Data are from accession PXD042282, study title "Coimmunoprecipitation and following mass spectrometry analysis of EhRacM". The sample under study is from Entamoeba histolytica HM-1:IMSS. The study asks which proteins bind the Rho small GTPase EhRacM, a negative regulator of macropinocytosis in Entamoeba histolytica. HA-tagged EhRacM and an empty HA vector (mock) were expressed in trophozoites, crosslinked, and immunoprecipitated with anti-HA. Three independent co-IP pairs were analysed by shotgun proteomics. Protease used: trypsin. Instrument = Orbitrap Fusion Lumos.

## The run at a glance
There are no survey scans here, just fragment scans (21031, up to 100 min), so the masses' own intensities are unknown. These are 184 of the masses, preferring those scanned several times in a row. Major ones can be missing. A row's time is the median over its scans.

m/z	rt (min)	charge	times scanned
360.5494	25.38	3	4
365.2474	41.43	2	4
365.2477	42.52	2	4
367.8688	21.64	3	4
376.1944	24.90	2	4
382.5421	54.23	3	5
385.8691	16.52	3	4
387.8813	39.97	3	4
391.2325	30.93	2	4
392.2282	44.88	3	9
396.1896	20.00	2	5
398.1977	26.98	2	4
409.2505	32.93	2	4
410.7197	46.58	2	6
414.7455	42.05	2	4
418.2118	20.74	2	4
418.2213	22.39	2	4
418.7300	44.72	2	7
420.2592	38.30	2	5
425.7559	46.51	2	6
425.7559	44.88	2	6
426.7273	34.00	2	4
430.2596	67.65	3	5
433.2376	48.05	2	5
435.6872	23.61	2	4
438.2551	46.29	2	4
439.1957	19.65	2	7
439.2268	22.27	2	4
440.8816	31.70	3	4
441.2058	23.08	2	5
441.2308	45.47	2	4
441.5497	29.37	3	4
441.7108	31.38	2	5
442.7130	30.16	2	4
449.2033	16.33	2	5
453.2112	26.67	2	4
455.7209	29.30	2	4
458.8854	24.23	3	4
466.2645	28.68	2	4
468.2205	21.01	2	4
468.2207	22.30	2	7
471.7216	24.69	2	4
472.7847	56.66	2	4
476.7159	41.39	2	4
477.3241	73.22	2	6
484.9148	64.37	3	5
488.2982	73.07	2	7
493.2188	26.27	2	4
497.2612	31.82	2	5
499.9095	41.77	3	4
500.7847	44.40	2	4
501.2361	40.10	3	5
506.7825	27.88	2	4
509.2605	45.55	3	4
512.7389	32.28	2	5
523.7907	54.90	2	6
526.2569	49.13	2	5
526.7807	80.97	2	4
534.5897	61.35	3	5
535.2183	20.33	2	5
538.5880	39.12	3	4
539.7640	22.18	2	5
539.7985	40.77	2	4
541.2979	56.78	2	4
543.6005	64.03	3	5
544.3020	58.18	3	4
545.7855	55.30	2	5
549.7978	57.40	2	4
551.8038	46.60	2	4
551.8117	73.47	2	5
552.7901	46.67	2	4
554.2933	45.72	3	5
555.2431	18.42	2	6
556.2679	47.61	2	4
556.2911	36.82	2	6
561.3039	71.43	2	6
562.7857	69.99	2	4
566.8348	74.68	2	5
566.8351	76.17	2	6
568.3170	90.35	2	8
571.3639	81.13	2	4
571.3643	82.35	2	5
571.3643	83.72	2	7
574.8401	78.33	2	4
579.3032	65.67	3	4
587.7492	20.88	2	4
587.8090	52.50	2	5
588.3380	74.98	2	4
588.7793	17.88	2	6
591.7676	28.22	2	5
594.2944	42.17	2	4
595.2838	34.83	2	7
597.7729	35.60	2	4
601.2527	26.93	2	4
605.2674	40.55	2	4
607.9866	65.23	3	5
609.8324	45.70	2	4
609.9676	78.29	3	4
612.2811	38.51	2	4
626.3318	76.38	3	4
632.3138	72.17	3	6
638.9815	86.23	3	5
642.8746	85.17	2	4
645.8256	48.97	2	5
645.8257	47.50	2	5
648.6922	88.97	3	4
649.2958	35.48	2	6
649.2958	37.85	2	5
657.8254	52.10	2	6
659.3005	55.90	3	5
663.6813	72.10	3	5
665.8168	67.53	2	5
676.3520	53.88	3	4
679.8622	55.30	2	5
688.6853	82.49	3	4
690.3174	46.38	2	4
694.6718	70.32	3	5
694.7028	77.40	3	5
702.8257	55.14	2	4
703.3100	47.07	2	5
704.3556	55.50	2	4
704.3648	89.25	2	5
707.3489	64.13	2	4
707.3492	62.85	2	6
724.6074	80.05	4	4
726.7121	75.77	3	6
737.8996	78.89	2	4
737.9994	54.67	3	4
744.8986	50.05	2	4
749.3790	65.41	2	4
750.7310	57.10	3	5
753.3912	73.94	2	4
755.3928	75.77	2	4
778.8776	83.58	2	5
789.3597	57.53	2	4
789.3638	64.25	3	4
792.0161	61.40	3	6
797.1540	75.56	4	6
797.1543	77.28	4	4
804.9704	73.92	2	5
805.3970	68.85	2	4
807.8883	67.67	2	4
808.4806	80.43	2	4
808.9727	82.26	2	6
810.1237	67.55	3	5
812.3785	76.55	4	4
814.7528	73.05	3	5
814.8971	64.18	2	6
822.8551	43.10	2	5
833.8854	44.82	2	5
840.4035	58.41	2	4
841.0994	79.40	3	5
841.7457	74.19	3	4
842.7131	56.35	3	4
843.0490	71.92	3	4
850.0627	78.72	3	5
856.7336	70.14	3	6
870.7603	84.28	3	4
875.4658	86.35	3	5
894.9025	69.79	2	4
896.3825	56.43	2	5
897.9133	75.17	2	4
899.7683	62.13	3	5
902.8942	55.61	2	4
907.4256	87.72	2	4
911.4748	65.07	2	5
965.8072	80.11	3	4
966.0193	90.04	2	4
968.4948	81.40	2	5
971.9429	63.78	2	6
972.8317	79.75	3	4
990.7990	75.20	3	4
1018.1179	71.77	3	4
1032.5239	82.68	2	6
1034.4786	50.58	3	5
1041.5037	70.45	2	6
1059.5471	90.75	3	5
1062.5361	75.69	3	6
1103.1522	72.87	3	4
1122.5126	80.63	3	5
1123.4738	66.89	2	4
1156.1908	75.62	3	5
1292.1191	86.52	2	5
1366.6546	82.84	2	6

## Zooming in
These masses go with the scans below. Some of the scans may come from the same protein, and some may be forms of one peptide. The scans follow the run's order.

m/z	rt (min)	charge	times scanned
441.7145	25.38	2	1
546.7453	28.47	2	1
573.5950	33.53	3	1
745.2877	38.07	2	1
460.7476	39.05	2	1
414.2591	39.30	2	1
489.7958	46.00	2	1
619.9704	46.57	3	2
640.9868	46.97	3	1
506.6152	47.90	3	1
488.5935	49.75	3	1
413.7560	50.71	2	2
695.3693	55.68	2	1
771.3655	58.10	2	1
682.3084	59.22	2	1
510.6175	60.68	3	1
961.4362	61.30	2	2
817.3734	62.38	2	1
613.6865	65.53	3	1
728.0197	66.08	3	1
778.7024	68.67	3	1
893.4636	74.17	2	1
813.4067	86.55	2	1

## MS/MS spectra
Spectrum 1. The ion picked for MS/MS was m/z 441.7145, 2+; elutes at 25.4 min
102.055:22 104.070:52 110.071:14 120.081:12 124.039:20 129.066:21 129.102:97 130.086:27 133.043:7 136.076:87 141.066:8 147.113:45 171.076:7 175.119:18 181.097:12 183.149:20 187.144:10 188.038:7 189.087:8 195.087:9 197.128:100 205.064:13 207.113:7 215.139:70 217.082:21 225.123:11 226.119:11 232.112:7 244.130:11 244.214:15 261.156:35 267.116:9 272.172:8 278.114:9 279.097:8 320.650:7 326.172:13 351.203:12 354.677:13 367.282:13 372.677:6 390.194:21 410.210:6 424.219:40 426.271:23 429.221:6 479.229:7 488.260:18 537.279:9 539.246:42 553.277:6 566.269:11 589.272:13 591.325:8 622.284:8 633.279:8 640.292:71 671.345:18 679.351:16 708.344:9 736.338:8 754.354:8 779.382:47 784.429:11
First choice: EITDYNK 99%
From: dihydropyrimidine dehydrogenase (NADP(+)) (EHI_012980, C4LX69)
Assigned peaks: 147.113 is y1, 261.156 is y2, 424.219 is y3, 539.246 is y4, 640.292 is y5, 320.650 is y5²⁺, 129.102 is y1-H2O, 130.086 is y1-NH3, 244.130 is y2-NH3, 225.123 is b2-H2O, 326.172 is b3-H2O, 102.055 is a1, 215.139 is a2, 136.076 is immonium Y

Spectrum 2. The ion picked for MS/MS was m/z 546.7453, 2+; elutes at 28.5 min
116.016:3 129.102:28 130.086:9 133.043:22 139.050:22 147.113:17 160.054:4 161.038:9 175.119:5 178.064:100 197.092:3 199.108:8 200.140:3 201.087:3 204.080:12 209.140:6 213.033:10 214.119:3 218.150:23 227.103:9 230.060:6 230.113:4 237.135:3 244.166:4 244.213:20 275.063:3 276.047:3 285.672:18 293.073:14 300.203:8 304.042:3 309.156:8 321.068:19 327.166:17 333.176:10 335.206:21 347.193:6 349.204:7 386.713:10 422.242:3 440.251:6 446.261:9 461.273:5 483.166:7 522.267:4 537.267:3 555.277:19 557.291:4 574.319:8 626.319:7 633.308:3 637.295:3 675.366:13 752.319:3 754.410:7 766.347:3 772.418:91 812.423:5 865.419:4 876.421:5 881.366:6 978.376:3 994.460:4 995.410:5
First choice: C(cam)C(cam)PTQLDAK 99%
From: dihydropyrimidine dehydrogenase (NADP(+)) (EHI_012980, C4LX69)
Assigned peaks: 147.113 is y1, 218.150 is y2, 333.176 is y3, 446.261 is y4, 574.319 is y5, 675.366 is y6, 772.418 is y7, 386.713 is y7²⁺, 321.068 is b2, 129.102 is y1-H2O, 130.086 is y1-NH3, 200.140 is y2-H2O, 557.291 is y5-NH3, 754.410 is y7-H2O, 133.043 is a1, 293.073 is a2, 309.156 is int PTQ-H2O, 327.166 is int PTQ, 440.251 is int PTQL, 555.277 is int PTQLD
Looks chimeric with: VNEDDFNNK (2+), giving 214.119 is b2, 522.267 is y4, 637.295 is y5, 752.319 is y6, 881.366 is y7, 995.410 is y8

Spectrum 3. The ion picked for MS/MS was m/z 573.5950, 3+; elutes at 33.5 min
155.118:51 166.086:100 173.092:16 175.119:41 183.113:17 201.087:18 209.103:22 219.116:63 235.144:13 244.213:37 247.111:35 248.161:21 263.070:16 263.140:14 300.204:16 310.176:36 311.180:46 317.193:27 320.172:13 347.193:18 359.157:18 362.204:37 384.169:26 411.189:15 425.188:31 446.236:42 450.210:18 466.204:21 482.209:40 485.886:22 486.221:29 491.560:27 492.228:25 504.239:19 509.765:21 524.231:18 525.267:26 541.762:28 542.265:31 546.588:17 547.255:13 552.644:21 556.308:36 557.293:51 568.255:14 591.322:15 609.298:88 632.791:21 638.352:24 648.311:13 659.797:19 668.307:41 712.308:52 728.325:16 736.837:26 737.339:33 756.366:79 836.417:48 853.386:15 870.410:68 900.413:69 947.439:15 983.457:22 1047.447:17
First choice: M(ox)VHAAGEHNFYEAAR 99%
From: dihydropyrimidine dehydrogenase (NADP(+)) (EHI_012980, C4LX69)
Assigned peaks: 175.119 is y1, 317.193 is y3, 446.236 is y4, 609.298 is y5, 756.366 is y6, 870.410 is y7, 504.239 is y8²⁺, 632.791 is y11²⁺, 668.307 is y12²⁺, 736.837 is y13²⁺, 491.560 is y13³⁺, 247.111 is b2, 384.169 is b3, 712.308 is b7, 425.188 is b8²⁺, 482.209 is b9²⁺, 853.386 is y7-NH3, 659.797 is y12-NH3²⁺, 728.325 is y13-NH3²⁺, 183.113 is b2-CH4SO, 320.172 is b3-CH4SO, 648.311 is b7-CH4SO, 219.116 is a2, 737.339 is y13²⁺ M+1
Looks chimeric with: VM(ox)DM(ox)LYNTK (2+), giving 248.161 is y2, 362.204 is y3, 525.267 is y4, 638.352 is y5, 900.413 is y7, 1047.447 is y8

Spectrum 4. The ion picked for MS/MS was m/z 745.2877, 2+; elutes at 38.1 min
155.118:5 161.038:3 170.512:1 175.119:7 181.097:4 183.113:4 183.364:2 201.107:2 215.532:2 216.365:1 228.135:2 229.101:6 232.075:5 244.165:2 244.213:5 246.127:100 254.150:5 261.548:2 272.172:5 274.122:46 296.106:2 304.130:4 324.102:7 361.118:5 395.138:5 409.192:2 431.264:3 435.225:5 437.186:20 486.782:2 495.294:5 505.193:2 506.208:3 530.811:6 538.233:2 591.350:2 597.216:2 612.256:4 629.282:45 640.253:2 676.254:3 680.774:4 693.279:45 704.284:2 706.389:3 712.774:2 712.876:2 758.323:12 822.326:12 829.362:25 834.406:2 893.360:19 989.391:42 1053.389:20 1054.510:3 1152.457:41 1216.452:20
First choice: C(cam)LYC(cam)AEPNC(cam)M(ox)R 99%
From: dihydropyrimidine dehydrogenase (NADP(+)) (EHI_012980, C4LX69)
Assigned peaks: 175.119 is y1, 693.279 is y5, 822.326 is y6, 893.360 is y7, 1053.389 is y8, 1216.452 is y9, 274.122 is b2, 437.186 is b3, 597.216 is b4, 629.282 is y5-CH4SO, 676.254 is y5-NH3, 758.323 is y6-CH4SO, 829.362 is y7-CH4SO, 989.391 is y8-CH4SO, 1152.457 is y9-CH4SO, 246.127 is a2, 409.192 is a3, 232.075 is int C(cam)A, 296.106 is int YC(cam)-CO, 324.102 is int YC(cam), 361.118 is int C(cam)AE, 395.138 is int YC(cam)A

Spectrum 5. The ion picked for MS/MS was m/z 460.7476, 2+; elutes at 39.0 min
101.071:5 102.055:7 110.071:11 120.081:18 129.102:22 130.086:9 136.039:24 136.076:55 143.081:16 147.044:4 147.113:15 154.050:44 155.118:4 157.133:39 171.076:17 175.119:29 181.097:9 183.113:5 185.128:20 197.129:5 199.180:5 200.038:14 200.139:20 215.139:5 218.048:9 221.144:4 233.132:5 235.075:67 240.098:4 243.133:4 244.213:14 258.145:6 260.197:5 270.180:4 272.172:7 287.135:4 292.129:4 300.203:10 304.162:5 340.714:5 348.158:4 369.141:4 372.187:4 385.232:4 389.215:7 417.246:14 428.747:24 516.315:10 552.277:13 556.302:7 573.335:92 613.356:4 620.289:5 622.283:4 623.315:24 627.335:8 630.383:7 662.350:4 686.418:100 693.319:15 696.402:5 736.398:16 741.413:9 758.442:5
First choice: SM(ox)IGVIER 99%
From: dihydropyrimidine dehydrogenase (NADP(+)) (EHI_012980, C4LX69)
Assigned peaks: 175.119 is y1, 304.162 is y2, 417.246 is y3, 516.315 is y4, 573.335 is y5, 686.418 is y6, 235.075 is b2, 348.158 is b3, 287.135 is y2-NH3, 171.076 is b2-CH4SO, 428.747 is p-CH4SO²⁺, 270.180 is int IGV, 102.055 is immonium E
Looks chimeric with: ALIAYNQK (2+), giving 147.113 is y1, 185.128 is b2, 389.215 is y3, 552.277 is y4, 623.315 is y5, 736.398 is y6

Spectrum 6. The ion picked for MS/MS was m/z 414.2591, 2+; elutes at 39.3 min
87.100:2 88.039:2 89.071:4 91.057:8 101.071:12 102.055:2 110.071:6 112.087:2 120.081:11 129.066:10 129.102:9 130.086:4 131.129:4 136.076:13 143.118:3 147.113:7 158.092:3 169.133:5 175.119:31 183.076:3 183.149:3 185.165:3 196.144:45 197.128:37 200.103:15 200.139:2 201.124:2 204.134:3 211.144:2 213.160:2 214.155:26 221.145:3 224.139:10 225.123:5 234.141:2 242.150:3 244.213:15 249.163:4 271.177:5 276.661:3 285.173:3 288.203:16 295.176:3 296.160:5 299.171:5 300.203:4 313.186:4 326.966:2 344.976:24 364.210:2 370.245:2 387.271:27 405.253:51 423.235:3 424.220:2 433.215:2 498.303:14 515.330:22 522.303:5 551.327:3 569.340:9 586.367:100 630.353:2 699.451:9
First choice: QIAQVLR 99%
From: dihydropyrimidine dehydrogenase (NADP(+)) (EHI_012980, C4LX69)
Assigned peaks: 175.119 is y1, 288.203 is y2, 387.271 is y3, 515.330 is y4, 586.367 is y5, 699.451 is y6, 242.150 is b2, 313.186 is b3, 158.092 is y1-NH3, 271.177 is y2-NH3, 370.245 is y3-NH3, 498.303 is y4-NH3, 569.340 is y5-NH3, 285.173 is y5-NH3²⁺, 224.139 is b2-H2O, 225.123 is b2-NH3, 295.176 is b3-H2O, 296.160 is b3-NH3, 423.235 is b4-H2O, 424.220 is b4-NH3, 522.303 is b5-H2O, 101.071 is a1, 214.155 is a2, 405.253 is p-H2O²⁺, 185.165 is int VL-CO, 200.103 is int AQ, 213.160 is int VL, 299.171 is int AQV, 112.087 is immonium R-NH3

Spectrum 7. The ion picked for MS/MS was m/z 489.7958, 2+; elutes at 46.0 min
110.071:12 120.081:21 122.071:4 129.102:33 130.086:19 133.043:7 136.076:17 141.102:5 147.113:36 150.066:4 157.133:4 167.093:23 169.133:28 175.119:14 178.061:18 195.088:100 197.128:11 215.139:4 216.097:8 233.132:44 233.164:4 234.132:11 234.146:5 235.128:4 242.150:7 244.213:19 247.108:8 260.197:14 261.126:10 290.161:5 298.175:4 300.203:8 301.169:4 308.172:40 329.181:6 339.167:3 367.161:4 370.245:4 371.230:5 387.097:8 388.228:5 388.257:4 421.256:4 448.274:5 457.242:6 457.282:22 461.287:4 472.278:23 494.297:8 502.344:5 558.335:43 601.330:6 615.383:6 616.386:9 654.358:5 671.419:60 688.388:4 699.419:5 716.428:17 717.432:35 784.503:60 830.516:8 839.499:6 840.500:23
First choice: GHLLGIGGVR 99%
From: dihydropyrimidine dehydrogenase (NADP(+)) (EHI_012980, C4LX69)
Assigned peaks: 175.119 is y1, 388.228 is y4, 558.335 is y6, 671.419 is y7, 784.503 is y8, 461.287 is y9²⁺, 195.088 is b2, 308.172 is b3, 421.256 is b4, 290.161 is b3-H2O, 167.093 is a2, 110.071 is immonium H

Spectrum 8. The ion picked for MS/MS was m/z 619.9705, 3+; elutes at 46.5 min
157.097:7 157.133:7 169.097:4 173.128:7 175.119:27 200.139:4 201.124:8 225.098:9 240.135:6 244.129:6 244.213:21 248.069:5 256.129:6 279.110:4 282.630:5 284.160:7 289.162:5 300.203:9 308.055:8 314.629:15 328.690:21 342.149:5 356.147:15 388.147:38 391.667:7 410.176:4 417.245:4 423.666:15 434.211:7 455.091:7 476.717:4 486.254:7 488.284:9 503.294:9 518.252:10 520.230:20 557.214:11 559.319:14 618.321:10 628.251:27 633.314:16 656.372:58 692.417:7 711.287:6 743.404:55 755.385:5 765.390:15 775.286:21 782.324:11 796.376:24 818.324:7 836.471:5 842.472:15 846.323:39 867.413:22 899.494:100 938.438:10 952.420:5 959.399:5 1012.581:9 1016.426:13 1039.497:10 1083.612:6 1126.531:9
First choice: SHNAM(ox)AM(ox)AIGVSPAAIER 99%
From: dihydropyrimidine dehydrogenase (NADP(+)) (EHI_012980, C4LX69)
Assigned peaks: 175.119 is y1, 417.245 is y3, 488.284 is y4, 559.319 is y5, 656.372 is y6, 328.690 is y6²⁺, 743.404 is y7, 842.472 is y8, 899.494 is y9, 1012.581 is y10, 1083.612 is y11, 225.098 is b2, 410.176 is b4, 557.214 is b5, 279.110 is b5²⁺, 628.251 is b6, 314.629 is b6²⁺, 775.286 is b7, 388.147 is b7²⁺, 846.323 is b8, 423.666 is b8²⁺, 959.399 is b9, 1016.426 is b10, 711.287 is b7-CH4SO, 782.324 is b8-CH4SO, 818.324 is a8, 157.097 is int GV, 169.097 is int PA, 240.135 is int PAA, 244.129 is int GVS, 256.129 is int SPA, 284.160 is int VSP

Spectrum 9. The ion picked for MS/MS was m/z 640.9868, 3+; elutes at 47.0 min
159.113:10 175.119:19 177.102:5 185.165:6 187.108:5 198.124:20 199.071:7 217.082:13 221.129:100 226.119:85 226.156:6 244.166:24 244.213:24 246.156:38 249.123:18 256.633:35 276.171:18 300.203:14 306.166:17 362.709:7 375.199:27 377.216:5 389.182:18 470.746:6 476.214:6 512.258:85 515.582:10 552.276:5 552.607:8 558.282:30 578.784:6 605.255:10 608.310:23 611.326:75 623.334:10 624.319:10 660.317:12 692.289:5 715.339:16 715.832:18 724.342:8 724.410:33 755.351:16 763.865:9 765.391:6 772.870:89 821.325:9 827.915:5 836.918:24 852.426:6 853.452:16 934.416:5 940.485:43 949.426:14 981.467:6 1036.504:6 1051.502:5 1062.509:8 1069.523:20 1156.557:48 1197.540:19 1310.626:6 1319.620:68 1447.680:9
First choice: TFKPQYSESEIVHEAR 99%
From: dihydropyrimidine dehydrogenase (NADP(+)) (EHI_012980, C4LX69)
Assigned peaks: 175.119 is y1, 246.156 is y2, 375.199 is y3, 512.258 is y4, 256.633 is y4²⁺, 611.326 is y5, 306.166 is y5²⁺, 724.410 is y6, 362.709 is y6²⁺, 853.452 is y7, 940.485 is y8, 470.746 is y8²⁺, 1069.523 is y9, 1156.557 is y10, 578.784 is y10²⁺, 1319.620 is y11, 660.317 is y11²⁺, 1447.680 is y12, 724.342 is y12²⁺, 772.870 is y13²⁺, 515.582 is y13³⁺, 836.918 is y14²⁺, 558.282 is y14³⁺, 249.123 is b2, 377.216 is b3, 765.391 is b6, 852.426 is b7, 981.467 is b8, 1197.540 is b10, 1310.626 is b11, 715.339 is y12-H2O²⁺, 715.832 is y12-NH3²⁺, 763.865 is y13-H2O²⁺, 827.915 is y14-H2O²⁺, 221.129 is a2, 198.124 is int PQ-CO, 199.071 is int SE-H2O, 217.082 is int SE, 226.119 is int PQ, 226.156 is int KP, 276.171 is int FK, 389.182 is int PQY, 476.214 is int PQYS, 605.255 is int PQYSE, 692.289 is int PQYSES

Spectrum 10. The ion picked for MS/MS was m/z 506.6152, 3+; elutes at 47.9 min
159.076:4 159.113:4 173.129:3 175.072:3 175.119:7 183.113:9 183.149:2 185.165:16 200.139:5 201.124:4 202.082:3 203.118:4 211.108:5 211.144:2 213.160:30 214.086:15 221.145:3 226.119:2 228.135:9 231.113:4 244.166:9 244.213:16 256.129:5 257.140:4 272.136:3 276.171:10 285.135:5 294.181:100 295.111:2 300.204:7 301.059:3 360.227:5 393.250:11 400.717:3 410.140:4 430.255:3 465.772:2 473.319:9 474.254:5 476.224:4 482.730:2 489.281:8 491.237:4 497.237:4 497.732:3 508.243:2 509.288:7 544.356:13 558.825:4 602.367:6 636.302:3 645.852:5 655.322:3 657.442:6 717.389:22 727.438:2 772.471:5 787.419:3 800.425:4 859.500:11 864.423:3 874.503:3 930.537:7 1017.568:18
First choice: LNSSVSASDIAGLRK 99%
From: dihydropyrimidine dehydrogenase (NADP(+)) (EHI_012980, C4LX69)
Assigned peaks: 473.319 is y4, 544.356 is y5, 657.442 is y6, 772.471 is y7, 859.500 is y8, 430.255 is y8²⁺, 930.537 is y9, 465.772 is y9²⁺, 1017.568 is y10, 509.288 is y10²⁺, 558.825 is y11²⁺, 645.852 is y13²⁺, 228.135 is b2, 211.108 is b2-NH3, 200.139 is a2
Looks chimeric with: FM(ox)DLSINR (2+), giving 175.119 is y1, 295.111 is b2, 410.140 is b3, 489.281 is y4, 602.367 is y5, 717.389 is y6, 864.423 is y7

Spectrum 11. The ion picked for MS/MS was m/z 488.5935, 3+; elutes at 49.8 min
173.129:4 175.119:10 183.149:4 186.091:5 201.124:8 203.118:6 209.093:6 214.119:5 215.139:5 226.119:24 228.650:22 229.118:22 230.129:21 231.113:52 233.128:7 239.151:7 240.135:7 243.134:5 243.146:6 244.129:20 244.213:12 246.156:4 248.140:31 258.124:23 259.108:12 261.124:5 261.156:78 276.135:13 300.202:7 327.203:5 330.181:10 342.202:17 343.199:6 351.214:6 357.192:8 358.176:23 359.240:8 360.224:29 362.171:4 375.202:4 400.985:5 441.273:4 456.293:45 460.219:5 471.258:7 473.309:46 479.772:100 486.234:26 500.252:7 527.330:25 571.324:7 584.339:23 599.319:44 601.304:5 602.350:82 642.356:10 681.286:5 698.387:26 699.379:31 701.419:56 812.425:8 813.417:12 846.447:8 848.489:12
First choice: QKPYTFGDAPLAR 99%
From: dihydropyrimidine dehydrogenase (NADP(+)) (EHI_012980, C4LX69)
Assigned peaks: 175.119 is y1, 246.156 is y2, 359.240 is y3, 456.293 is y4, 228.650 is y4²⁺, 527.330 is y5, 642.356 is y6, 699.379 is y7, 846.447 is y8, 239.151 is b2-H2O, 240.135 is b2-NH3, 500.252 is b4-NH3, 601.304 is b5-NH3, 460.219 is b8-H2O²⁺
Looks chimeric with: QFVELVNK (2+), giving 261.156 is y2, 276.135 is b2, 360.224 is y3, 375.202 is b3, 473.309 is y4, 602.350 is y5, 701.419 is y6, 848.489 is y7

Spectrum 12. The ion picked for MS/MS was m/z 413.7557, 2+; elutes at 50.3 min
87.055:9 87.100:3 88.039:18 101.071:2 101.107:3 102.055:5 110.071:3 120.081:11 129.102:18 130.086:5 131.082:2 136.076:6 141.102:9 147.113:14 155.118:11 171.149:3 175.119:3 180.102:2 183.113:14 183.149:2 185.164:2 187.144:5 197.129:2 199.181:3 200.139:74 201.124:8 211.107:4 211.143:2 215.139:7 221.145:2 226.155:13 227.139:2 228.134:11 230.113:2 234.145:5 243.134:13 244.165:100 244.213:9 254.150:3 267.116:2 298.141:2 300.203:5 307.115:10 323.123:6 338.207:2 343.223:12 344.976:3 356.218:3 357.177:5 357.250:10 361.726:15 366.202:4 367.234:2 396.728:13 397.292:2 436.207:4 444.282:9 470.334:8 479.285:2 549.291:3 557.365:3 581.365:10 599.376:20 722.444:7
First choice: NIEIIPK 99%
From: dihydropyrimidine dehydrogenase (NADP(+)) (EHI_012980, C4LX69)
Assigned peaks: 147.113 is y1, 244.165 is y2, 357.250 is y3, 470.334 is y4, 599.376 is y5, 228.134 is b2, 357.177 is b3, 129.102 is y1-H2O, 130.086 is y1-NH3, 226.155 is y2-H2O, 227.139 is y2-NH3, 581.365 is y5-H2O, 211.107 is b2-NH3, 87.055 is a1, 200.139 is a2, 183.149 is int IP-CO, 211.143 is int IP, 215.139 is int IE-CO, 243.134 is int IE, 338.207 is int IEI-H2O, 356.218 is int IEI, 101.107 is immonium K, 102.055 is immonium E

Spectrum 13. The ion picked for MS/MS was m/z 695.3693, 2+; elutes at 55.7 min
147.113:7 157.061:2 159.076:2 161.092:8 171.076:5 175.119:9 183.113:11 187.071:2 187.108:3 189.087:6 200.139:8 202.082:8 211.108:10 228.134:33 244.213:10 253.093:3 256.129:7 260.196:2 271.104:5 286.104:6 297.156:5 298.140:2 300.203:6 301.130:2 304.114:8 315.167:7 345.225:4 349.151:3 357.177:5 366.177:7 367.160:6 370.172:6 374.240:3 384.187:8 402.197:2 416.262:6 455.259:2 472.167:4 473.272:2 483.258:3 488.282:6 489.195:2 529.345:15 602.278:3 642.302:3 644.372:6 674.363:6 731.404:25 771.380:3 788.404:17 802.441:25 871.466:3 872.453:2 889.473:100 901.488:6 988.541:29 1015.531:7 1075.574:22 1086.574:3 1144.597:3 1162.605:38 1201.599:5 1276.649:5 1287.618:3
Relative to scan 10, this peptide measures about 128.10 Da lighter. Shared peaks include scan 10's b2. Shifted by that mass: scan 10's y4 to 345.225 (y3 here), y5 to 416.262 (y4 here), y6 to 529.345 (y5 here), y7 to 644.372 (y6 here), y8 to 731.404 (y7 here).
First choice: LNSSVSASDIAGLR 99%
From: dihydropyrimidine dehydrogenase (NADP(+)) (EHI_012980, C4LX69)
Assigned peaks: 175.119 is y1, 345.225 is y3, 416.262 is y4, 529.345 is y5, 644.372 is y6, 731.404 is y7, 802.441 is y8, 889.473 is y9, 988.541 is y10, 1075.574 is y11, 1162.605 is y12, 1276.649 is y13, 228.134 is b2, 315.167 is b3, 402.197 is b4, 871.466 is y9-H2O, 872.453 is y9-NH3, 1144.597 is y12-H2O, 211.108 is b2-NH3, 297.156 is b3-H2O, 298.140 is b3-NH3, 384.187 is b4-H2O, 483.258 is b5-H2O, 200.139 is a2, 159.076 is int SA, 187.108 is int SV, 202.082 is int NS, 357.177 is int DIAG

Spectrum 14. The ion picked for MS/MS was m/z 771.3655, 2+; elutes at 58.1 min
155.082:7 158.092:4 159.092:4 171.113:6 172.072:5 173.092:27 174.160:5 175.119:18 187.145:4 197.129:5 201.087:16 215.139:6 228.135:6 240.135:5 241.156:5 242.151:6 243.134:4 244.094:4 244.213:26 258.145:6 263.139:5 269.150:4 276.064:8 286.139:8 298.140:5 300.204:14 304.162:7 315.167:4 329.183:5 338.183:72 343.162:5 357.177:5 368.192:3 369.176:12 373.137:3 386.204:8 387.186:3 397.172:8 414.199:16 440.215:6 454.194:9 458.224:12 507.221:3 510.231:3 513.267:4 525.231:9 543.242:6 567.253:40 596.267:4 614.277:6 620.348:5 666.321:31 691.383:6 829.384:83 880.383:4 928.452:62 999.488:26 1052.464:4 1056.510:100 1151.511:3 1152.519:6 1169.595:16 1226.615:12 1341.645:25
First choice: AEN(deam)GLGAVYVGGDYR 99%
From: dihydropyrimidine dehydrogenase (NADP(+)) (EHI_012980, C4LX69)
Assigned peaks: 175.119 is y1, 338.183 is y2, 510.231 is y4, 567.253 is y5, 666.321 is y6, 829.384 is y7, 928.452 is y8, 999.488 is y9, 1056.510 is y10, 1169.595 is y11, 1226.615 is y12, 1341.645 is y13, 201.087 is b2, 373.137 is b4, 543.242 is b6, 614.277 is b7, 158.092 is y1-NH3, 525.231 is b6-H2O, 596.267 is b7-H2O, 173.092 is a2, 171.113 is int GL, 228.135 is int GLG, 242.151 is int LGA, 263.139 is int VY, 286.139 is int N(deam)GL, 343.162 is int N(deam)GLG

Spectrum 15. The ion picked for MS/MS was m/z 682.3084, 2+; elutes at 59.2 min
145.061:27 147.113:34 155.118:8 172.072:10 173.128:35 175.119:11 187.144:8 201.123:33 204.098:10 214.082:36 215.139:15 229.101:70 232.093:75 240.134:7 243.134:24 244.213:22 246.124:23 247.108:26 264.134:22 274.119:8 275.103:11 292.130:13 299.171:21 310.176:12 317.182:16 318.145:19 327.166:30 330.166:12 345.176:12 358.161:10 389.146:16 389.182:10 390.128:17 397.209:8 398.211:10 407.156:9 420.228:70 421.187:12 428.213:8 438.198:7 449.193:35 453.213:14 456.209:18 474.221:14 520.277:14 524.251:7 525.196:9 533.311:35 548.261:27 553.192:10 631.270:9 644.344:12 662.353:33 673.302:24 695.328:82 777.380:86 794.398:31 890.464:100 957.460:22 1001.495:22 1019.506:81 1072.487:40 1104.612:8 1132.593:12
First choice: QYDYVFVGC(cam)GR 99%
From: dihydropyrimidine dehydrogenase (NADP(+)) (EHI_012980, C4LX69)
Assigned peaks: 175.119 is y1, 449.193 is y4, 548.261 is y5, 695.328 is y6, 794.398 is y7, 957.460 is y8, 1072.487 is y9, 292.130 is b2, 407.156 is b3, 274.119 is b2-H2O, 275.103 is b2-NH3, 389.146 is b3-H2O, 390.128 is b3-NH3, 553.192 is b4-NH3, 264.134 is a2, 673.302 is p-H2O²⁺

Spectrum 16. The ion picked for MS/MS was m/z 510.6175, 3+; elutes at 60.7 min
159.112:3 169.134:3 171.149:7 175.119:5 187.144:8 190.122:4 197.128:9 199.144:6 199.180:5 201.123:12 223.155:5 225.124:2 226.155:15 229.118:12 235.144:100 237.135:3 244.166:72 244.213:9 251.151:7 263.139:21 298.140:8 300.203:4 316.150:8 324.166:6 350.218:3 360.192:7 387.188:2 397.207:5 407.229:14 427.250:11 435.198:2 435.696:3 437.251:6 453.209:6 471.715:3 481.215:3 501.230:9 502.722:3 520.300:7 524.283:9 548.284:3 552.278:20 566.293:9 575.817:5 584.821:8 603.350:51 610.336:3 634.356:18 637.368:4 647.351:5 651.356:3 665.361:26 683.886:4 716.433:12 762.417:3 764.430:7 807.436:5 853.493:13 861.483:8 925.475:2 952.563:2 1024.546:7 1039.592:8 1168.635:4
First choice: YVVESVHIPVYPK 99%
From: dihydropyrimidine dehydrogenase (NADP(+)) (EHI_012980, C4LX69)
Assigned peaks: 244.166 is y2, 407.229 is y3, 603.350 is y5, 716.433 is y6, 853.493 is y7, 427.250 is y7²⁺, 952.563 is y8, 1039.592 is y9, 520.300 is y9²⁺, 1168.635 is y10, 584.821 is y10²⁺, 634.356 is y11²⁺, 683.886 is y12²⁺, 263.139 is b2, 1024.546 is b9, 226.155 is y2-H2O, 575.817 is y10-H2O²⁺, 235.144 is a2, 169.134 is int PV-CO, 171.149 is int VV-CO, 197.128 is int PV, 199.144 is int VV, 201.123 is int VE-CO, 223.155 is int HI-CO, 229.118 is int VE, 237.135 is int VH, 251.151 is int HI, 298.140 is int VES-H2O, 316.150 is int VES, 324.166 is int SVH, 350.218 is int VHI, 360.192 is int PVY, 437.251 is int SVHI, 453.209 is int ESVH

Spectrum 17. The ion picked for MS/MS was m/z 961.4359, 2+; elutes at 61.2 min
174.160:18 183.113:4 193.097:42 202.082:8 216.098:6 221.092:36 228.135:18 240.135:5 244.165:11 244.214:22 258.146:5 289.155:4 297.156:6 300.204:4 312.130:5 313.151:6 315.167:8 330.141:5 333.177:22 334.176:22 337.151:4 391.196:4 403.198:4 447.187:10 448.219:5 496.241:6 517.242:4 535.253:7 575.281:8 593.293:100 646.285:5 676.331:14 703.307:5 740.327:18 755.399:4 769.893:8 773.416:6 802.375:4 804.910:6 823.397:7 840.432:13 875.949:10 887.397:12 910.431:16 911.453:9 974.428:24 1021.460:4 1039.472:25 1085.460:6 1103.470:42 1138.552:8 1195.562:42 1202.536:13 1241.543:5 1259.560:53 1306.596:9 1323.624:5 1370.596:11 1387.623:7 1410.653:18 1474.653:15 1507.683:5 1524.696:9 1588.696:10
First choice: GYLNSQGVESFM(ox)PYGEK 99%
From: dihydropyrimidine dehydrogenase (NADP(+)) (EHI_012980, C4LX69)
Assigned peaks: 333.177 is y3, 496.241 is y4, 593.293 is y5, 740.327 is y6, 887.397 is y7, 974.428 is y8, 1103.470 is y9, 1202.536 is y10, 1259.560 is y11, 1387.623 is y12, 1474.653 is y13, 1588.696 is y14, 221.092 is b2, 334.176 is b3, 448.219 is b4, 535.253 is b5, 258.146 is y2-H2O, 315.167 is y3-H2O, 575.281 is y5-H2O, 676.331 is y6-CH4SO, 823.397 is y7-CH4SO, 910.431 is y8-CH4SO, 1039.472 is y9-CH4SO, 1085.460 is y9-H2O, 1195.562 is y11-CH4SO, 1241.543 is y11-H2O, 1323.624 is y12-CH4SO, 1370.596 is y12-NH3, 1410.653 is y13-CH4SO, 1524.696 is y14-CH4SO, 517.242 is b5-H2O, 646.285 is b6-NH3, 703.307 is b7-NH3, 802.375 is b8-NH3, 193.097 is a2, 202.082 is int NS, 216.098 is int SQ, 228.135 is int LN, 312.130 is int NSQ-H2O, 330.141 is int NSQ, 391.196 is int YLN, 447.187 is int PYGE

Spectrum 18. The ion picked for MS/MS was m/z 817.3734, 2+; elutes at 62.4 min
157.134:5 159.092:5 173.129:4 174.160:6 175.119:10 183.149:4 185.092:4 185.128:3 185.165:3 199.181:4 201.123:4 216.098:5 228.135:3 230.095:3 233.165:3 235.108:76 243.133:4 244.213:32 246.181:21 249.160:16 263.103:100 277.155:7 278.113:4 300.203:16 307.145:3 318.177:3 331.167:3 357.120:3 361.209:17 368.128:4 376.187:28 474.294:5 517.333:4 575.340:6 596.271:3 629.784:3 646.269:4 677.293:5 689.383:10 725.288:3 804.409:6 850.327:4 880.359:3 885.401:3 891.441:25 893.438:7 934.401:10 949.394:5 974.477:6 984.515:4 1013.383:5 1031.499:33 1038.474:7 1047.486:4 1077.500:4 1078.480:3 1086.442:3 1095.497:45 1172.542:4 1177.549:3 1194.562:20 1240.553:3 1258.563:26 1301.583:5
First choice: DFLYGM(ox)SDNTIDVK 99%
From: dihydropyrimidine dehydrogenase (NADP(+)) (EHI_012980, C4LX69)
Assigned peaks: 246.181 is y2, 361.209 is y3, 474.294 is y4, 575.340 is y5, 689.383 is y6, 804.409 is y7, 891.441 is y8, 1038.474 is y9, 1095.497 is y10, 1258.563 is y11, 629.784 is y11²⁺, 263.103 is b2, 376.187 is b3, 596.271 is b5, 974.477 is y9-CH4SO, 1031.499 is y10-CH4SO, 1078.480 is y10-NH3, 1194.562 is y11-CH4SO, 1240.553 is y11-H2O, 235.108 is a2, 216.098 is int NT, 249.160 is int LY-CO, 277.155 is int LY, 368.128 is int YGM(ox)

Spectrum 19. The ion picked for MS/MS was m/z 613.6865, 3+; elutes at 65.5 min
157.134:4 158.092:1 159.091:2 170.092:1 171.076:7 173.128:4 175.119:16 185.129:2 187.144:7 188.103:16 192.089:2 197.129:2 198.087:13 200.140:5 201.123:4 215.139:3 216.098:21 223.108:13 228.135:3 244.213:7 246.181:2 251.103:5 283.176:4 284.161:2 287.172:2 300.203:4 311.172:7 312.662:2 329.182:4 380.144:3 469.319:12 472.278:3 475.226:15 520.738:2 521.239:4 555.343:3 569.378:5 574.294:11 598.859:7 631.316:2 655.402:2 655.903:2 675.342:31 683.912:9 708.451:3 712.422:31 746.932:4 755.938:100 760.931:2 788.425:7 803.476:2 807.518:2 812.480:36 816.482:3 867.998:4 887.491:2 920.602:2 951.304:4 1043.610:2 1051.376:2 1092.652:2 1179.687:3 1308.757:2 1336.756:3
First choice: NTISGGLSGDLVRPIAIR 99%
From: dihydropyrimidine dehydrogenase (NADP(+)) (EHI_012980, C4LX69)
Assigned peaks: 175.119 is y1, 569.378 is y5, 469.319 is y8²⁺, 555.343 is y10²⁺, 598.859 is y11²⁺, 655.402 is y12²⁺, 683.912 is y13²⁺, 712.422 is y14²⁺, 755.938 is y15²⁺, 812.480 is y16²⁺, 216.098 is b2, 329.182 is b3, 158.092 is y1-NH3, 708.451 is y6-NH3, 807.518 is y7-NH3, 920.602 is y8-NH3, 1092.652 is y10-NH3, 1179.687 is y11-NH3, 746.932 is y15-H2O²⁺, 803.476 is y16-H2O²⁺, 198.087 is b2-H2O, 311.172 is b3-H2O, 188.103 is a2, 157.134 is int IA-CO, 173.128 is int IS-CO, 185.129 is int IA, 187.144 is int TI-CO, 197.129 is int TI-H2O, 201.123 is int IS, 215.139 is int TI, 228.135 is int GGL, 655.903 is y12²⁺ M+1

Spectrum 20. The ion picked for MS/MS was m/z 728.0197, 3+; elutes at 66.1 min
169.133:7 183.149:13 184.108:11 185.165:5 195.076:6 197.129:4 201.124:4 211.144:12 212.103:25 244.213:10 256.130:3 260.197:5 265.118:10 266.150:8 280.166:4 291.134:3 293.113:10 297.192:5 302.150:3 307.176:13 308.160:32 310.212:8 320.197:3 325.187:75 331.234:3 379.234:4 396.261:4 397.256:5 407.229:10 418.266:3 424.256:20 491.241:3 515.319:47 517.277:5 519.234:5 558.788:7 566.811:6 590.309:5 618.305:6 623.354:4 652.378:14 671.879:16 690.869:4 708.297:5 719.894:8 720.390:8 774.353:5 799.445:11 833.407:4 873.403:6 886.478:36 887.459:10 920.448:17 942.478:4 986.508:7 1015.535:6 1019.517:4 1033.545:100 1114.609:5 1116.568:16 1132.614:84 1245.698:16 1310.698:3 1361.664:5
First choice: YENPFGISSAPVSGTYDHLK 90%
From: dihydropyrimidine dehydrogenase (NADP(+)) (EHI_012980, C4LX69)
Assigned peaks: 260.197 is y2, 397.256 is y3, 833.407 is y7, 920.448 is y8, 1019.517 is y9, 1116.568 is y10, 558.788 is y10²⁺, 1361.664 is y13, 293.113 is b2, 708.297 is b6, 265.118 is a2
Looks chimeric with: NPIVFSFHPSALK (2+), giving 212.103 is b2, 325.187 is b3, 331.234 is y3, 418.266 is y4, 424.256 is b4, 515.319 is y5, 652.378 is y6, 799.445 is y7, 886.478 is y8, 942.478 is b8, 1033.545 is y9, 1132.614 is y10, 1245.698 is y11, 1310.698 is b12

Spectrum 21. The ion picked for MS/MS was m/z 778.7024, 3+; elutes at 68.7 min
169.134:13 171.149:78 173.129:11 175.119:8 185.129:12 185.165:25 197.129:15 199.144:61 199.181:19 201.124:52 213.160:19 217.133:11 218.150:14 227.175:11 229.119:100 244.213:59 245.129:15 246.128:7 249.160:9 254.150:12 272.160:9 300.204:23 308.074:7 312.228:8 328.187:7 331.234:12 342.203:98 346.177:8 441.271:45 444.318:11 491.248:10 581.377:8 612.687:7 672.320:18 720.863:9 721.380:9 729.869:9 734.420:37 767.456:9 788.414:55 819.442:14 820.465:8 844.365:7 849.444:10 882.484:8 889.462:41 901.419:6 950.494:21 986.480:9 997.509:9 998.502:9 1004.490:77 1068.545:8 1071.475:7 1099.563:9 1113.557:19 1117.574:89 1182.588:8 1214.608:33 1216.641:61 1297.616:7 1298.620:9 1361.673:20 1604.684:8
First choice: VVIASIM(ox)C(cam)M(ox)DNADDWHLLAK 99%
From: dihydropyrimidine dehydrogenase (NADP(+)) (EHI_012980, C4LX69)
Assigned peaks: 218.150 is y2, 331.234 is y3, 444.318 is y4, 581.377 is y5, 767.456 is y6, 882.484 is y7, 997.509 is y8, 1068.545 is y9, 1182.588 is y10, 1297.616 is y11, 1604.684 is y13, 199.144 is b2, 312.228 is b3, 201.124 is y2-NH3, 171.149 is a2, 254.150 is int IAS-H2O, 272.160 is int IAS, 1298.620 is y11 M+1
Looks chimeric with: DLIVIDTPSLQESK (2+), giving 229.119 is b2, 342.203 is b3, 441.271 is b4, 491.248 is y4, 788.414 is y7, 889.462 is y8, 1004.490 is y9, 1117.574 is y10, 1216.641 is y11

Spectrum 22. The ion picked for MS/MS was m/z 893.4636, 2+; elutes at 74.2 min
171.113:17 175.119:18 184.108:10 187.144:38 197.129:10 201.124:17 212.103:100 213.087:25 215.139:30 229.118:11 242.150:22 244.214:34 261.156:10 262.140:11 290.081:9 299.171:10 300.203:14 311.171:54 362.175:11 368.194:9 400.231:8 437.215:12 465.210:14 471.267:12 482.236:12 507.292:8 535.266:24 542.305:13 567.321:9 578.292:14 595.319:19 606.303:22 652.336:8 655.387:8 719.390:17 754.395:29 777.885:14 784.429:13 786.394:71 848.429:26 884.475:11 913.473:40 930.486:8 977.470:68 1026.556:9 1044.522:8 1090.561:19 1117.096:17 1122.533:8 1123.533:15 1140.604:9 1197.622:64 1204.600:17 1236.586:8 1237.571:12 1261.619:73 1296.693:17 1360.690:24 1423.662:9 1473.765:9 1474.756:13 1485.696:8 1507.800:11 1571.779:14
First choice: LTPNVGNIEELAAAAM(ox)R 99%
From: dihydropyrimidine dehydrogenase (NADP(+)) (EHI_012980, C4LX69)
Assigned peaks: 175.119 is y1, 535.266 is y5, 606.303 is y6, 719.390 is y7, 848.429 is y8, 977.470 is y9, 1090.561 is y10, 1204.600 is y11, 1261.619 is y12, 1360.690 is y13, 1571.779 is y15, 786.394 is y15²⁺, 215.139 is b2, 400.231 is y4-CH4SO, 471.267 is y5-CH4SO, 542.305 is y6-CH4SO, 655.387 is y7-CH4SO, 784.429 is y8-CH4SO, 913.473 is y9-CH4SO, 1026.556 is y10-CH4SO, 1140.604 is y11-CH4SO, 1197.622 is y12-CH4SO, 1296.693 is y13-CH4SO, 754.395 is y15-CH4SO²⁺, 777.885 is y15-NH3²⁺, 197.129 is b2-H2O, 507.292 is b5-H2O, 187.144 is a2, 311.171 is int PNV, 368.194 is int PNVG, 482.236 is int PNVGN, 595.319 is int PNVGNI

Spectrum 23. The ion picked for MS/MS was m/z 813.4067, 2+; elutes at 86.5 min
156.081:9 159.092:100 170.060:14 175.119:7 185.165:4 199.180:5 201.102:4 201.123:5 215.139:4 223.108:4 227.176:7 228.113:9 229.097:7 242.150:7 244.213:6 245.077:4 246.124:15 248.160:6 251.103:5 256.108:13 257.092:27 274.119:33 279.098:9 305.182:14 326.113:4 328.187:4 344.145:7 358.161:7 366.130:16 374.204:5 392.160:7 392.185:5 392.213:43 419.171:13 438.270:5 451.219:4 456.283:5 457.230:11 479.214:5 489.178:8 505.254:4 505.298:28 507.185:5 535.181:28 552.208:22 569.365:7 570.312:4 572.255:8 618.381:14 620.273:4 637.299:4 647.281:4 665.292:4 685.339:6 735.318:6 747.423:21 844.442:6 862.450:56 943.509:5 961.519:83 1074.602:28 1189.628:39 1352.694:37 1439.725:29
First choice: WSYDIVDEIISGTK 99%
From: dihydropyrimidine dehydrogenase (NADP(+)) (EHI_012980, C4LX69)
Assigned peaks: 248.160 is y2, 305.182 is y3, 392.213 is y4, 505.298 is y5, 618.381 is y6, 747.423 is y7, 862.450 is y8, 961.519 is y9, 1074.602 is y10, 1189.628 is y11, 1352.694 is y12, 1439.725 is y13, 274.119 is b2, 552.208 is b4, 665.292 is b5, 374.204 is y4-H2O, 844.442 is y8-H2O, 943.509 is y9-H2O, 256.108 is b2-H2O, 419.171 is b3-H2O, 647.281 is b5-H2O, 246.124 is a2, 637.299 is a5, 199.180 is int II-CO, 201.123 is int IS, 223.108 is int SY-CO, 227.176 is int II, 245.077 is int DE, 251.103 is int SY, 279.098 is int YD, 328.187 is int DIV, 344.145 is int VDE, 358.161 is int DEI, 366.130 is int SYD, 457.230 is int IVDE, 479.214 is int SYDI, 159.092 is immonium W

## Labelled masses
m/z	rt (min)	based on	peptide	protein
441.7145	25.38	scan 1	EITDYNK	dihydropyrimidine dehydrogenase (NADP(+)) (C4LX69)
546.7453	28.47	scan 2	C(cam)C(cam)PTQLDAK	dihydropyrimidine dehydrogenase (NADP(+)) (C4LX69)
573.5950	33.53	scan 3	M(ox)VHAAGEHNFYEAAR	dihydropyrimidine dehydrogenase (NADP(+)) (C4LX69)
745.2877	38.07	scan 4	C(cam)LYC(cam)AEPNC(cam)M(ox)R	dihydropyrimidine dehydrogenase (NADP(+)) (C4LX69)
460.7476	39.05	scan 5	SM(ox)IGVIER	dihydropyrimidine dehydrogenase (NADP(+)) (C4LX69)
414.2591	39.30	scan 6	QIAQVLR	dihydropyrimidine dehydrogenase (NADP(+)) (C4LX69)
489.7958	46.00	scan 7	GHLLGIGGVR	dihydropyrimidine dehydrogenase (NADP(+)) (C4LX69)
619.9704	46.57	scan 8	SHNAM(ox)AM(ox)AIGVSPAAIER	dihydropyrimidine dehydrogenase (NADP(+)) (C4LX69)
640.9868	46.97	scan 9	TFKPQYSESEIVHEAR	dihydropyrimidine dehydrogenase (NADP(+)) (C4LX69)
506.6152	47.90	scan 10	LNSSVSASDIAGLRK	dihydropyrimidine dehydrogenase (NADP(+)) (C4LX69)
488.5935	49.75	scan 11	QKPYTFGDAPLAR	dihydropyrimidine dehydrogenase (NADP(+)) (C4LX69)
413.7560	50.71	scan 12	NIEIIPK	dihydropyrimidine dehydrogenase (NADP(+)) (C4LX69)
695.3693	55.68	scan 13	LNSSVSASDIAGLR	dihydropyrimidine dehydrogenase (NADP(+)) (C4LX69)
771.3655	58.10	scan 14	AEN(deam)GLGAVYVGGDYR	dihydropyrimidine dehydrogenase (NADP(+)) (C4LX69)
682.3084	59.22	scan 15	QYDYVFVGC(cam)GR	dihydropyrimidine dehydrogenase (NADP(+)) (C4LX69)
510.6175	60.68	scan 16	YVVESVHIPVYPK	dihydropyrimidine dehydrogenase (NADP(+)) (C4LX69)
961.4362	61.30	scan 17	GYLNSQGVESFM(ox)PYGEK	dihydropyrimidine dehydrogenase (NADP(+)) (C4LX69)
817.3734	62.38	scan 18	DFLYGM(ox)SDNTIDVK	dihydropyrimidine dehydrogenase (NADP(+)) (C4LX69)
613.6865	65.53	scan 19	NTISGGLSGDLVRPIAIR	dihydropyrimidine dehydrogenase (NADP(+)) (C4LX69)
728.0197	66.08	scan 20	YENPFGISSAPVSGTYDHLK	dihydropyrimidine dehydrogenase (NADP(+)) (C4LX69)
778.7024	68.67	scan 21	VVIASIM(ox)C(cam)M(ox)DNADDWHLLAK	dihydropyrimidine dehydrogenase (NADP(+)) (C4LX69)
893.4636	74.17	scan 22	LTPNVGNIEELAAAAM(ox)R	dihydropyrimidine dehydrogenase (NADP(+)) (C4LX69)
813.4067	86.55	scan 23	WSYDIVDEIISGTK	dihydropyrimidine dehydrogenase (NADP(+)) (C4LX69)

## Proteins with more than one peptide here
- Scans 1, 2, 3, 4, 5, 6, 7, 8, 9, 10, 11, 12, 13, 14, 15, 16, 17, 18, 19, 20, 21, 22 and 23: 23 peptides of dihydropyrimidine dehydrogenase (NADP(+)) (EHI_012980, C4LX69). These scans cover residues 21-43, 45-64, 66-80, 216-268, 313-327, 384-398, 447-466, 536-555, 591-608, 612-641, 674-698, 705-714, 739-752 and 765-781 of its 901 residues.